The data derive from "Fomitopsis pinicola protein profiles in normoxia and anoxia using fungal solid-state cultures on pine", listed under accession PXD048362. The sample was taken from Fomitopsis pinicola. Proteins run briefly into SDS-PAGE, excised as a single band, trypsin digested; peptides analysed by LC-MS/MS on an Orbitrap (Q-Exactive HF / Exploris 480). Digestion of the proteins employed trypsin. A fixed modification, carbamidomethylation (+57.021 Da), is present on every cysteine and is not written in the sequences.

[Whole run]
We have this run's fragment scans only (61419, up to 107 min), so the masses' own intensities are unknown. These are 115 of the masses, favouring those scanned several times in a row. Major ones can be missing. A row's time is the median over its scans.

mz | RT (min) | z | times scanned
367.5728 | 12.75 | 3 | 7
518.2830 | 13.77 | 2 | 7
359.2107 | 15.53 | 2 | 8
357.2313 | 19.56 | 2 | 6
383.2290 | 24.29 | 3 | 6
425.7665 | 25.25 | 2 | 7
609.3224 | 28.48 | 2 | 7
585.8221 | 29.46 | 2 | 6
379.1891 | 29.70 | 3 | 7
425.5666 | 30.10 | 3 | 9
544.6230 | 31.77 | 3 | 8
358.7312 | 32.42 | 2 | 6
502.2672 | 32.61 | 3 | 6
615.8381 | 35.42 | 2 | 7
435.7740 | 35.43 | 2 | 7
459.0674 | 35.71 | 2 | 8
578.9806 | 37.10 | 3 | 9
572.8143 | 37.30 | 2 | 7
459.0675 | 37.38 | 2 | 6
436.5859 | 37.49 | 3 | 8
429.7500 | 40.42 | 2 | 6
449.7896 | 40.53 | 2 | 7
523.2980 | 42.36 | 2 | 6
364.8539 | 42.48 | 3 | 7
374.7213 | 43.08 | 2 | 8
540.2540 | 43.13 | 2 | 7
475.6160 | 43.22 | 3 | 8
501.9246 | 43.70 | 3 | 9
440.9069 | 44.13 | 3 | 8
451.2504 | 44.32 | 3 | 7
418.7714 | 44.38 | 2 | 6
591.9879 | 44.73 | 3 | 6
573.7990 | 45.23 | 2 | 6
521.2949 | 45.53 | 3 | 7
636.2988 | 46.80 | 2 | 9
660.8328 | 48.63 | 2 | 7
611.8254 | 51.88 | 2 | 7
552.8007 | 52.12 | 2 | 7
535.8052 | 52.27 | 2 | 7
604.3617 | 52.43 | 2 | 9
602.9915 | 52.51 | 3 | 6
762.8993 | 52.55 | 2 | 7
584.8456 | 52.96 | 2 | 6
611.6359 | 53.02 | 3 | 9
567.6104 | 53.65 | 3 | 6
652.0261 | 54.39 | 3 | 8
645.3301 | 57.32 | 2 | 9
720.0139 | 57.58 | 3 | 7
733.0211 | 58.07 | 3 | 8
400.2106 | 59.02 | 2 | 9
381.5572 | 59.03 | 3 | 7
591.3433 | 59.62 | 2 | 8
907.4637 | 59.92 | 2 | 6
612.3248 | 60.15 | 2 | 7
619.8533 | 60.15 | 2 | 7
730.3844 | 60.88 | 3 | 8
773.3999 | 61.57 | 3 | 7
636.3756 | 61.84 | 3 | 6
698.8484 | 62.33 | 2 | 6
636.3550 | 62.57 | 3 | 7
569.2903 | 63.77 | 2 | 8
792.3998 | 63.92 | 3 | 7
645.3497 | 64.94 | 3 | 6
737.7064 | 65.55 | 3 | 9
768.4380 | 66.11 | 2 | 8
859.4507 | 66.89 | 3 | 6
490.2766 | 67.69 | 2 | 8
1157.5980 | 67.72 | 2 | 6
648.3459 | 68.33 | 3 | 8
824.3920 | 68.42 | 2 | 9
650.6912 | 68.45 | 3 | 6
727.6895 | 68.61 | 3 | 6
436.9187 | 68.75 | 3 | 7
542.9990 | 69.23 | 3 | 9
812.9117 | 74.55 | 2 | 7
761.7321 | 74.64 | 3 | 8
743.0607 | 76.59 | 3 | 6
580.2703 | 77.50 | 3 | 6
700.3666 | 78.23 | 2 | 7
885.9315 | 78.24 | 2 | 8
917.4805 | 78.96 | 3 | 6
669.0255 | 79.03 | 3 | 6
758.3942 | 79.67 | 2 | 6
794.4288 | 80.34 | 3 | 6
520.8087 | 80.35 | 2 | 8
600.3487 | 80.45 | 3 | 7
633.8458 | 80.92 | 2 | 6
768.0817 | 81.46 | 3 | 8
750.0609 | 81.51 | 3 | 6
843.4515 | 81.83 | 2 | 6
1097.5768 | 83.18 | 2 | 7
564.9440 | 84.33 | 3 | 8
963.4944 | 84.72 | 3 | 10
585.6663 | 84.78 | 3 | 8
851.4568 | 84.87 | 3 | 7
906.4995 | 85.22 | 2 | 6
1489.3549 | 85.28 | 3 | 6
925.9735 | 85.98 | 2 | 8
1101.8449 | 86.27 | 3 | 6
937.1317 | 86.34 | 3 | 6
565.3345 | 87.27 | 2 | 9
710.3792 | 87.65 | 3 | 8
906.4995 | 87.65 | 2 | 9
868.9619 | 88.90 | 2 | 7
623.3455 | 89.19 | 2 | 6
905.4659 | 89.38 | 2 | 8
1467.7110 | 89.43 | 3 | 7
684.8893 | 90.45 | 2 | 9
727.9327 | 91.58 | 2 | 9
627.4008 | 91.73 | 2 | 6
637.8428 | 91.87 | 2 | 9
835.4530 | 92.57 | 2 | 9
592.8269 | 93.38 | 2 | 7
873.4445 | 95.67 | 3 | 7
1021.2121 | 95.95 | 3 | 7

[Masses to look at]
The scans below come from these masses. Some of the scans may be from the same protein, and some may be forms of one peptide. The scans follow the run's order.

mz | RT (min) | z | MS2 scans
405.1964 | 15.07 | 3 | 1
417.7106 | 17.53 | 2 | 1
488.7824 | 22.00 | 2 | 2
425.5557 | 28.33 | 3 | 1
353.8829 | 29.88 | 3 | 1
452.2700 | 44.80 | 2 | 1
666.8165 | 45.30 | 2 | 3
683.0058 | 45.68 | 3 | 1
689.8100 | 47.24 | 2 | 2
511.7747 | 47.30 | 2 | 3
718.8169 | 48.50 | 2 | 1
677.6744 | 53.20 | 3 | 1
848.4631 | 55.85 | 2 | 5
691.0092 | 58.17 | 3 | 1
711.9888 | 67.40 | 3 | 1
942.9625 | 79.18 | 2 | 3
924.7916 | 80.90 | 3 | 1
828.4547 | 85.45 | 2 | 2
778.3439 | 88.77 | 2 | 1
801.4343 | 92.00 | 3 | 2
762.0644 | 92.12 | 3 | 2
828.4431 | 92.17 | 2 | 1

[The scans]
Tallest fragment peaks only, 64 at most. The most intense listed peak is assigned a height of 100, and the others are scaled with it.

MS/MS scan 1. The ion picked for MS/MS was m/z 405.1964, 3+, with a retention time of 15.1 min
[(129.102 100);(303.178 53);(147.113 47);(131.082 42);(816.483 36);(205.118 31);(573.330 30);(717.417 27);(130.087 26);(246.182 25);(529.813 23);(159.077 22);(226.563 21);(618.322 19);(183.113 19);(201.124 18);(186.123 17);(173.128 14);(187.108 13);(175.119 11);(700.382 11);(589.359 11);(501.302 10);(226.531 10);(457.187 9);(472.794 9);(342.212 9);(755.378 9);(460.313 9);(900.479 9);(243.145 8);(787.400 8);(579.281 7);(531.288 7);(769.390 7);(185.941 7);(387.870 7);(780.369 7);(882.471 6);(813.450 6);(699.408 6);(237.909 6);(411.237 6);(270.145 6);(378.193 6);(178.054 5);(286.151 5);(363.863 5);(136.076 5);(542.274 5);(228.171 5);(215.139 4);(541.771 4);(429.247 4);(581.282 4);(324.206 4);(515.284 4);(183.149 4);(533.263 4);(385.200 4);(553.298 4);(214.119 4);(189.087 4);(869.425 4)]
Proposed peptide: MGGVNHSLDQR
Match probability: 0.90
Fragment ions: 175.119 is y1, 286.151 is y2-NH3, 303.178 is y2, 378.193 is y6++, 531.288 is y4, 533.263 is y10-NH3++, 541.771 is y10++, 542.274 is y10++ isotope, 618.322 is y5, 755.378 is y6, 869.425 is y7

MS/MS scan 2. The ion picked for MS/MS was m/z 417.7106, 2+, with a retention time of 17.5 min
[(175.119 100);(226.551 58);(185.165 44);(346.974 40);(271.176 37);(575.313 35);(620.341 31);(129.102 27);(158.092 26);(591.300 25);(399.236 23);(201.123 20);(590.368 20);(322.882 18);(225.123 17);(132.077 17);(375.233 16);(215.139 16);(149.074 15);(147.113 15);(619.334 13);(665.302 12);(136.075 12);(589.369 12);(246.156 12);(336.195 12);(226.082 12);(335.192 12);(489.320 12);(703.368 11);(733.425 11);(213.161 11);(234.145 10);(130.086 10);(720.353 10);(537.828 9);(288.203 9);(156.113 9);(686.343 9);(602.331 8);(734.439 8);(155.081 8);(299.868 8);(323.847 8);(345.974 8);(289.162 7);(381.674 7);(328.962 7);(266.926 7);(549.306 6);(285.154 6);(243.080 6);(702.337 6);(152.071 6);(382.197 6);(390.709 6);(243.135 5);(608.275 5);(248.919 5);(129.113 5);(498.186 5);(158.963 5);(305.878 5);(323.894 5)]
Proposed peptide: unknown

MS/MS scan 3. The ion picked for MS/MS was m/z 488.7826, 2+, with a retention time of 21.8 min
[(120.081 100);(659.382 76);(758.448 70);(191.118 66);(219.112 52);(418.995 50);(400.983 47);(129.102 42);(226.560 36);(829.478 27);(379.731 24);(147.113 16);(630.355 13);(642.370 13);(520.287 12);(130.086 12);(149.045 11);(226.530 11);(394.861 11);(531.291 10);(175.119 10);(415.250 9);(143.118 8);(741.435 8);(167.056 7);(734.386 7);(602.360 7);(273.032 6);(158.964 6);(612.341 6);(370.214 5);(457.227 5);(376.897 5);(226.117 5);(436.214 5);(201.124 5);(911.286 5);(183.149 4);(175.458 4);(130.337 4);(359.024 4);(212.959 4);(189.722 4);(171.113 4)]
Proposed peptide: FAVGGRLEK
Match probability: 0.85
Fragment ions: 120.081 is Imm-F, 129.102 is y1-H2O, 130.086 is y1-NH3, 143.118 is int(AV-CO), 147.113 is y1, 171.113 is int(AV), 191.118 is a2, 219.112 is b2, 379.731 is y7++, 415.250 is y8++, 602.360 is y5, 659.382 is y6, 758.448 is y7, 829.478 is y8

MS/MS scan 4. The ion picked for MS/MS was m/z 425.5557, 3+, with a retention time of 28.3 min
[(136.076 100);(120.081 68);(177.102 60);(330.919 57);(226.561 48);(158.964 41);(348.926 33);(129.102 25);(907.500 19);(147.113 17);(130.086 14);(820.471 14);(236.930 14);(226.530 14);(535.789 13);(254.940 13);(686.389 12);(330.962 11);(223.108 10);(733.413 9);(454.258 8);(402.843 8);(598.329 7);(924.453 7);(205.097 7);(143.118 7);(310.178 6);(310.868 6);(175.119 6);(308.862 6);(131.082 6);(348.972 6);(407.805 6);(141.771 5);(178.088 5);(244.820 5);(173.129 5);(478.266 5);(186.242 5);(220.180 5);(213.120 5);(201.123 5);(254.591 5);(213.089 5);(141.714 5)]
Proposed peptide: GFYSSVRPAYK
Match probability: 0.99
Fragment ions: 120.081 is Imm-F, 129.102 is y1-H2O, 130.086 is y1-NH3, 136.076 is Imm-Y, 147.113 is y1, 177.102 is a2, 205.097 is b2, 310.178 is y2, 454.258 is y8++, 478.266 is y4, 535.789 is y9++, 820.471 is y7, 907.500 is y8

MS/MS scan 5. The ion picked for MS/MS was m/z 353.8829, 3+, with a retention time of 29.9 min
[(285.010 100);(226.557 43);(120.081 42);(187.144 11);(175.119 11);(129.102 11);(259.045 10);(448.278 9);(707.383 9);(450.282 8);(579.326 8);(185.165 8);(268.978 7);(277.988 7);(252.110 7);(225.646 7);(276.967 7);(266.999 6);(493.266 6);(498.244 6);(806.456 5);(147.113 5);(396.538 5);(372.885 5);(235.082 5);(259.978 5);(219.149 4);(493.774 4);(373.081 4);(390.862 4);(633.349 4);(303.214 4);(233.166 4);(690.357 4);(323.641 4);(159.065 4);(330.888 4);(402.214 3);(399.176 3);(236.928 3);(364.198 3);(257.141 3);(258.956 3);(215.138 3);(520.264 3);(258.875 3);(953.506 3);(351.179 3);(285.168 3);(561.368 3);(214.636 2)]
Proposed peptide: LTIVICGKR
Match probability: 0.65
Fragment ions: 175.119 is y1, 187.144 is a2, 215.138 is b2, 303.214 is y2, 520.264 is y4, 633.349 is y5

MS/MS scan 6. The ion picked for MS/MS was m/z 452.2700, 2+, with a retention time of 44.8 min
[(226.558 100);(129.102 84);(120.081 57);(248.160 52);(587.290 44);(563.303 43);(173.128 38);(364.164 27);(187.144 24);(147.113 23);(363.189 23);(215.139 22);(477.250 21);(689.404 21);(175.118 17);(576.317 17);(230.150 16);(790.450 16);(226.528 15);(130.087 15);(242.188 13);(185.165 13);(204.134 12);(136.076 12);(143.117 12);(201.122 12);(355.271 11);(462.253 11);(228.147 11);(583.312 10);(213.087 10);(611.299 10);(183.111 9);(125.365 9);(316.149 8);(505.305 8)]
Proposed peptide: LTIVICGK
Match probability: 0.99
Fragment ions: 129.102 is y1-H2O, 130.087 is y1-NH3, 147.113 is y1, 187.144 is a2, 204.134 is y2, 215.139 is b2, 364.164 is y3, 477.250 is y4, 576.317 is y5, 689.404 is y6, 790.450 is y7
Another precursor seems to contribute: LKLPDEVTVDTK/3 at m/z 453.26, with 242.188 is b2, 248.160 is y2, 355.271 is b3, 363.189 is y3, 462.253 is y4, 563.303 is y5

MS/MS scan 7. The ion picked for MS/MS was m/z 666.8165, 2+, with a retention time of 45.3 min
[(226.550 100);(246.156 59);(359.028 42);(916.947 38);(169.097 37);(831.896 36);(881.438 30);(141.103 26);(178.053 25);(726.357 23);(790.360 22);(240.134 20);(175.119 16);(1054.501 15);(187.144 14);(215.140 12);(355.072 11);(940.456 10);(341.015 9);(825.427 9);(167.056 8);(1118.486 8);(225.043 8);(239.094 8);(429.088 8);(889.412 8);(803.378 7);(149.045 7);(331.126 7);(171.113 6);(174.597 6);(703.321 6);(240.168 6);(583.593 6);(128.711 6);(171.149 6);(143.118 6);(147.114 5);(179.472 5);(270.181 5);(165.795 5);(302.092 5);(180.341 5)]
Proposed peptide: LTNDVSYM[Oxidation]FAR
Match probability: 0.99
Fragment ions: 175.119 is y1, 187.144 is a2, 215.140 is b2, 246.156 is y2, 331.126 is int(TND), 703.321 is y5, 726.357 is y6-CH4SO, 790.360 is y6, 825.427 is y7-CH4SO, 889.412 is y7, 940.456 is y8-CH4SO, 1054.501 is y9-CH4SO, 1118.486 is y9

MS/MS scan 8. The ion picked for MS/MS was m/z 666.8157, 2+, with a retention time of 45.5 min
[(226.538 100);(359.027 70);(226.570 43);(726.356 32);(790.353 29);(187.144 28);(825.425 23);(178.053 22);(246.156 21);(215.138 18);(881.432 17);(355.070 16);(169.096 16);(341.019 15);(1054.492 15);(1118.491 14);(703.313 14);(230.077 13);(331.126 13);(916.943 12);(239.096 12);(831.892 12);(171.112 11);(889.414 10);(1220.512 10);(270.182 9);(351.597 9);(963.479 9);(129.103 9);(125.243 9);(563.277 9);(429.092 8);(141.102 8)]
The same precursor as scan 7 and at about the same time. The peaks in common include that scan's b2, y2, y5, y6, y7 and y9.
Proposed peptide: LTNDVSYM[Oxidation]FAR
Match probability: 0.99
Fragment ions: 187.144 is a2, 215.138 is b2, 246.156 is y2, 331.126 is int(TND), 703.313 is y5, 726.356 is y6-CH4SO, 790.353 is y6, 825.425 is y7-CH4SO, 889.414 is y7, 1054.492 is y9-CH4SO, 1118.491 is y9

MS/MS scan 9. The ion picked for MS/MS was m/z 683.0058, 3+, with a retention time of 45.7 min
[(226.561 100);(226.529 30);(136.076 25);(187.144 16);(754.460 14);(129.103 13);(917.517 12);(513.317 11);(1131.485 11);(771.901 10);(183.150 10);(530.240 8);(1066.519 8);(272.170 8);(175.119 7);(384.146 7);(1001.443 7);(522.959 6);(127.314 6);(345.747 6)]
Proposed peptide: SGM[Oxidation]NVGRDEPAYAAVQLPR
Match probability: 0.90
Fragment ions: 136.076 is Imm-Y, 175.119 is y1, 272.170 is y2, 513.317 is y4, 530.240 is b10++, 754.460 is y7, 771.901 is y14++, 917.517 is y8

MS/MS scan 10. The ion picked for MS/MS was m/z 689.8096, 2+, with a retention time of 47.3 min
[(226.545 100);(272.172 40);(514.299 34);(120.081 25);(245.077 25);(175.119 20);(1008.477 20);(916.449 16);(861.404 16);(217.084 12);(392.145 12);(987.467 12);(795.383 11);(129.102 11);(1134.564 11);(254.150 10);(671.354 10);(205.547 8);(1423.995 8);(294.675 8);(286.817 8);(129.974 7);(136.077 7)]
Proposed peptide: DEFAGETDPELR
Match probability: 0.90
Fragment ions: 120.081 is Imm-F, 175.119 is y1, 217.084 is a2, 245.077 is b2, 392.145 is b3, 514.299 is y4, 916.449 is y8, 987.467 is y9, 1134.564 is y10

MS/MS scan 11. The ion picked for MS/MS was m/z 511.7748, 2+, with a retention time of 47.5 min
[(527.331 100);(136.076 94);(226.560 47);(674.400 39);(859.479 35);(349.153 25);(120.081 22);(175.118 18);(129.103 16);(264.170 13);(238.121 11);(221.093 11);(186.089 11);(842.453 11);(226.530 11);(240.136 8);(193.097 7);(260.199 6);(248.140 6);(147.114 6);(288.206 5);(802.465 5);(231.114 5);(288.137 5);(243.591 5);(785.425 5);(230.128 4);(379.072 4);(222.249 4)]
Proposed peptide: YGQFPAALR
Match probability: 0.99
Fragment ions: 120.081 is Imm-F, 136.076 is Imm-Y, 175.118 is y1, 186.089 is int(GQ), 193.097 is a2, 221.093 is b2, 240.136 is int(PAA), 264.170 is y5++, 288.206 is y2, 349.153 is b3, 527.331 is y5, 674.400 is y6, 785.425 is y7-NH3, 802.465 is y7, 842.453 is y8-NH3, 859.479 is y8

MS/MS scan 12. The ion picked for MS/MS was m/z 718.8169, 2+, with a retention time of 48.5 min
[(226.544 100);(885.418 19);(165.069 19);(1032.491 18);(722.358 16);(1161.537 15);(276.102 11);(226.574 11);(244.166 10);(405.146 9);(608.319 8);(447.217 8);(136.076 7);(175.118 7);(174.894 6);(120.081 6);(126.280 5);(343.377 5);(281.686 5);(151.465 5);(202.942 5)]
Proposed peptide: M[Oxidation]QEFYNASFGAR
Match probability: 0.99
Fragment ions: 120.081 is Imm-F, 136.076 is Imm-Y, 175.118 is y1, 276.102 is b2, 405.146 is b3, 608.319 is y6, 722.358 is y7, 885.418 is y8, 1032.491 is y9, 1161.537 is y10

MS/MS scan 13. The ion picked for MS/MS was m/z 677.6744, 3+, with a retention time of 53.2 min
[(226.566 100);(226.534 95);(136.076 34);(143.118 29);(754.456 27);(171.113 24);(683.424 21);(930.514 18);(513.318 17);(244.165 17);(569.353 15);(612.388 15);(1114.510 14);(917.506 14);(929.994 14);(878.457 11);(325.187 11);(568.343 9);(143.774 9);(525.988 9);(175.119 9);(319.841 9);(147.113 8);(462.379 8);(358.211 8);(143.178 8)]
Relative to scan 9, the neutral mass is about 15.99 Da lighter. Shared peaks include that scan's y1, y4, y7 and y8.
Proposed peptide: SGMNVGRDEPAYAAVQLPR
Match probability: 0.90
Fragment ions: 136.076 is Imm-Y, 175.119 is y1, 513.318 is y4, 612.388 is y5, 683.424 is y6, 754.456 is y7, 878.457 is y16++, 917.506 is y8, 1114.510 is b11

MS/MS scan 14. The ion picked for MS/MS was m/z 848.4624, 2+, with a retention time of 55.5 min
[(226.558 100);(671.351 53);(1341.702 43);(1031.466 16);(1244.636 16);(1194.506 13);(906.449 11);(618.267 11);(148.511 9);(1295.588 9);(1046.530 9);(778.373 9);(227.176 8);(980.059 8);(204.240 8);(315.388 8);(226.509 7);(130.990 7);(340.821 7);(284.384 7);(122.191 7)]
Proposed peptide: ILQPPQLQYGQGTPR
Match probability: 0.90
Fragment ions: 227.176 is b2, 671.351 is y12++, 778.373 is y7, 906.449 is y8, 1244.636 is y11, 1341.702 is y12

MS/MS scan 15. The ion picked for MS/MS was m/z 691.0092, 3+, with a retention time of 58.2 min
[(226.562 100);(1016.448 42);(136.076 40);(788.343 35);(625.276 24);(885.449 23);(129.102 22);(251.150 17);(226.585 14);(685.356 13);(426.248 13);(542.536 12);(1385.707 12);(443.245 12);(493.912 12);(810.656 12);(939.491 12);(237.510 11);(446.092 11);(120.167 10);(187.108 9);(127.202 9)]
Proposed peptide: HLCDVYLDVATVCVHAAK
Match probability: 0.90
Fragment ions: 129.102 is y1-H2O, 136.076 is Imm-Y, 251.150 is b2, 426.248 is y4, 625.276 is b5, 685.356 is y6, 788.343 is b6, 885.449 is y8, 1016.448 is b8

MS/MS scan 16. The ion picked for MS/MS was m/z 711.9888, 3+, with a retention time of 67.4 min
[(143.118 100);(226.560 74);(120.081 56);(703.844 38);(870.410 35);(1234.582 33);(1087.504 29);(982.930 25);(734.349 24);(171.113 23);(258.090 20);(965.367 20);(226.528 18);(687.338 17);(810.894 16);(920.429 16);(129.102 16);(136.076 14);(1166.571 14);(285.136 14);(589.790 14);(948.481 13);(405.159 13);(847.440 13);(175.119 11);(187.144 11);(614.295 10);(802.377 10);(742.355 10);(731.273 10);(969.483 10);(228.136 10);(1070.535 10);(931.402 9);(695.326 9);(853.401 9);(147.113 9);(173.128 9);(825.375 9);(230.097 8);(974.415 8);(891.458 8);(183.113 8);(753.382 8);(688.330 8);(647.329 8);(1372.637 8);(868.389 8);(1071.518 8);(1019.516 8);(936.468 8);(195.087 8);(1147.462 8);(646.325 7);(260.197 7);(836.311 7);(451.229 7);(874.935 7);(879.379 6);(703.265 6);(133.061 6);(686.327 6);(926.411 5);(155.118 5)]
Proposed peptide: FHTDDYGEVTVQQYFER
Match probability: 0.99
Fragment ions: 120.081 is Imm-F, 136.076 is Imm-Y, 175.119 is y1, 285.136 is b2, 451.229 is y3, 614.295 is y4, 742.355 is y5, 870.410 is y6, 965.367 is b8, 969.483 is y7, 1070.535 is y8, 1147.462 is b10-H2O
Another precursor seems to contribute: GLGGDSGYGHFGVEDFTYTR/3 at m/z 712.32, with 171.113 is b2, 228.136 is b3, 802.377 is y6, 1087.504 is y9, 1234.582 is y10

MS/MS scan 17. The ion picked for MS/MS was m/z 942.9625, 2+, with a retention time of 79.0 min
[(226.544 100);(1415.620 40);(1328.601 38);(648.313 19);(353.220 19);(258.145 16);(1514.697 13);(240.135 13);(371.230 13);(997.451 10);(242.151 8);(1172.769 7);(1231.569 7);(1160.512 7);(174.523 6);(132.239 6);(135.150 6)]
Proposed peptide: AVSLVSPAYYADLACER
Match probability: 0.90
Fragment ions: 240.135 is b3-H2O, 258.145 is b3, 353.220 is b4-H2O, 371.230 is b4, 648.313 is y5, 997.451 is y8, 1160.512 is y9, 1328.601 is y11, 1415.620 is y12, 1514.697 is y13

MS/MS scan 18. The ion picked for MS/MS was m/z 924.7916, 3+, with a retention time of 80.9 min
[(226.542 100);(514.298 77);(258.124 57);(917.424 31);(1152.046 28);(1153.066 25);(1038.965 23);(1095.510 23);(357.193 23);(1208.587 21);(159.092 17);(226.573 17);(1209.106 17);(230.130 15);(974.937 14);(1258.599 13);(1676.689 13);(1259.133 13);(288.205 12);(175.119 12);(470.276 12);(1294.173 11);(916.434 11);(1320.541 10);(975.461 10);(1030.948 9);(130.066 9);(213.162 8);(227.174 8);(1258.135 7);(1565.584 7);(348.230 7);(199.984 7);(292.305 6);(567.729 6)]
Relative to scan 10, this peptide measures about 1393.75 Da heavier. The peaks in common include that scan's y1, y4 and y8.
Proposed peptide: WAVLLIQDGNQRDEFAGETDPELR
Match probability: 0.90
Fragment ions: 159.092 is Imm-W, 175.119 is y1, 213.162 is int(VL), 227.174 is int(LL), 230.130 is a2, 258.124 is b2, 288.205 is y2, 357.193 is b3, 470.276 is b4, 514.298 is y4, 916.434 is y8, 917.424 is y16++, 974.937 is y17++, 1038.965 is y18++, 1095.510 is y19++, 1152.046 is y20++, 1208.587 is y21++, 1258.135 is y22++

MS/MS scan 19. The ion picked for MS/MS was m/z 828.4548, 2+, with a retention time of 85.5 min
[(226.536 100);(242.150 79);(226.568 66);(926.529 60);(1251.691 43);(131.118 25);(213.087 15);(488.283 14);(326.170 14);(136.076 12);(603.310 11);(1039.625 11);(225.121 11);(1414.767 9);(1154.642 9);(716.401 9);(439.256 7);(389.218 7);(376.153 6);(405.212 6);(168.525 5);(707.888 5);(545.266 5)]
Proposed peptide: LQYPDLPLIDVGGQK
Match probability: 0.99
Fragment ions: 136.076 is Imm-Y, 213.087 is int(PD), 225.121 is b2-NH3, 242.150 is b2, 326.170 is int(PDL), 376.153 is int(YPD), 389.218 is y4, 405.212 is b3, 439.256 is int(DLPL), 488.283 is y5, 603.310 is y6, 707.888 is y13++, 716.401 is y7, 926.529 is y9, 1039.625 is y10, 1154.642 is y11, 1251.691 is y12, 1414.767 is y13

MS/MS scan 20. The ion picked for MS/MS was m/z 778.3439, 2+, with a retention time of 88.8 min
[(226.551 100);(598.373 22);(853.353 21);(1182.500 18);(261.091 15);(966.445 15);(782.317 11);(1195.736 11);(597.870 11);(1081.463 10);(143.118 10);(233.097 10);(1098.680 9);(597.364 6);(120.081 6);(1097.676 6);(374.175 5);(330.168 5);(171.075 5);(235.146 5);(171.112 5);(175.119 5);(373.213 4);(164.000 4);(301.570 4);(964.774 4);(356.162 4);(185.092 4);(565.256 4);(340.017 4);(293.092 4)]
Proposed peptide: EMITDLASMMEER
Match probability: 0.99
Fragment ions: 175.119 is y1, 233.097 is a2, 261.091 is b2, 330.168 is int(ITD), 356.162 is b3-H2O, 374.175 is b3, 782.317 is y6, 853.353 is y7, 966.445 is y8, 1081.463 is y9, 1182.500 is y10

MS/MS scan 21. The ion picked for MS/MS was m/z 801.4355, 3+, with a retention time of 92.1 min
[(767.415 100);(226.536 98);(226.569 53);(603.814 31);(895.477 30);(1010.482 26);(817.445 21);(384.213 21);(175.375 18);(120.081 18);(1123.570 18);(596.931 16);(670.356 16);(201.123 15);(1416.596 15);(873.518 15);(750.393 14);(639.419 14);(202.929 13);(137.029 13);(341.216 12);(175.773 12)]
Proposed peptide: LLDEHIASMITVALQPPNVNAR
Match probability: 0.60
Fragment ions: 201.123 is int(TV), 384.213 is y7++, 603.814 is b11-H2O++, 670.356 is y6, 750.393 is y7-NH3, 767.415 is y7, 895.477 is y8, 1010.482 is b9, 1123.570 is b10

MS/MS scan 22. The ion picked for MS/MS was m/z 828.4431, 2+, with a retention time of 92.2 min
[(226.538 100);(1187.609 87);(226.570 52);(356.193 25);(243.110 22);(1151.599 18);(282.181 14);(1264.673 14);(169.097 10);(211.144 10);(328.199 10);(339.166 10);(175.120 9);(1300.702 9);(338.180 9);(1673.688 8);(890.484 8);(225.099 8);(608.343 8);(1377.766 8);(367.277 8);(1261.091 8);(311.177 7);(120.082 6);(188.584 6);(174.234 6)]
Proposed peptide: QNLLPAELCTILDR
Match probability: 0.90
Fragment ions: 169.097 is int(PA), 175.120 is y1, 211.144 is int(LP), 225.099 is b2-H2O, 243.110 is b2, 282.181 is int(LPA), 328.199 is a3, 338.180 is b3-H2O, 339.166 is b3-NH3, 356.193 is b3, 890.484 is y7, 1187.609 is y10, 1300.702 is y11

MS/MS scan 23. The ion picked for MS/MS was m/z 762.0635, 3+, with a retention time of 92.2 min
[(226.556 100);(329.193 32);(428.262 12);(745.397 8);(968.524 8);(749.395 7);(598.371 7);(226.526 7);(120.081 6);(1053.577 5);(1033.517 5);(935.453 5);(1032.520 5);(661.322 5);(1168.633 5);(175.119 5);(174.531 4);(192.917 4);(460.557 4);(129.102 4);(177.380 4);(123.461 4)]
Proposed peptide: QGPNPLAAFGVSIGTEM[Oxidation]AVVPGR
Match probability: 0.90
Fragment ions: 120.081 is Imm-F, 175.119 is y1, 329.193 is y3, 428.262 is y4, 598.371 is y6, 745.397 is y7, 749.395 is b8, 1032.520 is y10, 1033.517 is y10 isotope, 1168.633 is y12-CH4SO

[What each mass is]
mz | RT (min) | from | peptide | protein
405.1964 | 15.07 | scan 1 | MGGVNHSLDQR | Piwi domain-containing protein (S8DHV9)
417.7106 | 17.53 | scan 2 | unknown | -
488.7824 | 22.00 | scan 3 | FAVGGRLEK | Piwi domain-containing protein (S8DHV9)
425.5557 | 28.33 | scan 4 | GFYSSVRPAYK | Piwi domain-containing protein (S8DHV9)
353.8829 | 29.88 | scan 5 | LTIVICGKR (uncertain) | Piwi domain-containing protein (S8DHV9), if the peptide is right
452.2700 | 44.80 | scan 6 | LTIVICGK | Piwi domain-containing protein (S8DHV9)
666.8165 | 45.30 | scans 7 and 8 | LTNDVSYM[Oxidation]FAR | Piwi domain-containing protein (S8DHV9)
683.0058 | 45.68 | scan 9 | SGM[Oxidation]NVGRDEPAYAAVQLPR | Piwi domain-containing protein (S8DHV9)
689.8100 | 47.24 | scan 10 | DEFAGETDPELR | Piwi domain-containing protein (S8DHV9)
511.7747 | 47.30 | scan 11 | YGQFPAALR | Piwi domain-containing protein (S8DHV9)
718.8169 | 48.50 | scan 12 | M[Oxidation]QEFYNASFGAR | Piwi domain-containing protein (S8DHV9)
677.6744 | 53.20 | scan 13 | SGMNVGRDEPAYAAVQLPR | Piwi domain-containing protein (S8DHV9)
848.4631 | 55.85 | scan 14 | ILQPPQLQYGQGTPR | Piwi domain-containing protein (S8DHV9)
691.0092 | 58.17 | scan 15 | HLCDVYLDVATVCVHAAK | Piwi domain-containing protein (S8DHV9)
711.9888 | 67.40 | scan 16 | FHTDDYGEVTVQQYFER | Piwi domain-containing protein (S8DHV9)
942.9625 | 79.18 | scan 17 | AVSLVSPAYYADLACER | Piwi domain-containing protein (S8DHV9)
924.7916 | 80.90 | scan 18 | WAVLLIQDGNQRDEFAGETDPELR | Piwi domain-containing protein (S8DHV9)
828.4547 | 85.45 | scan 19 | LQYPDLPLIDVGGQK | Piwi domain-containing protein (S8DHV9)
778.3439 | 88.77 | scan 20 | EMITDLASMMEER | Piwi domain-containing protein (S8DHV9)
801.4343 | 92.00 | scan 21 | LLDEHIASMITVALQPPNVNAR (uncertain) | Piwi domain-containing protein (S8DHV9), if the peptide is right
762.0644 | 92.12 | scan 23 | QGPNPLAAFGVSIGTEM[Oxidation]AVVPGR | Piwi domain-containing protein (S8DHV9)
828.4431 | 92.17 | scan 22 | QNLLPAELCTILDR | Piwi domain-containing protein (S8DHV9)

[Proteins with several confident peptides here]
- Scans 1, 3, 4, 6, 7, 8, 9, 10, 11, 12, 13, 14, 15, 16, 17, 18, 19, 20, 22 and 23: 18 peptides of Piwi domain-containing protein (FOMPIDRAFT_1026619, S8DHV9, Fomitopsis schrenkii). These scans cover residues 322-332, 355-366, 400-416, 422-450, 492-529, 543-575, 588-606, 652-669, 691-701, 743-751, 758-770, 826-833, 905-915 and 919-935 of its 986 residues. Scans 5 and 21 may belong here too.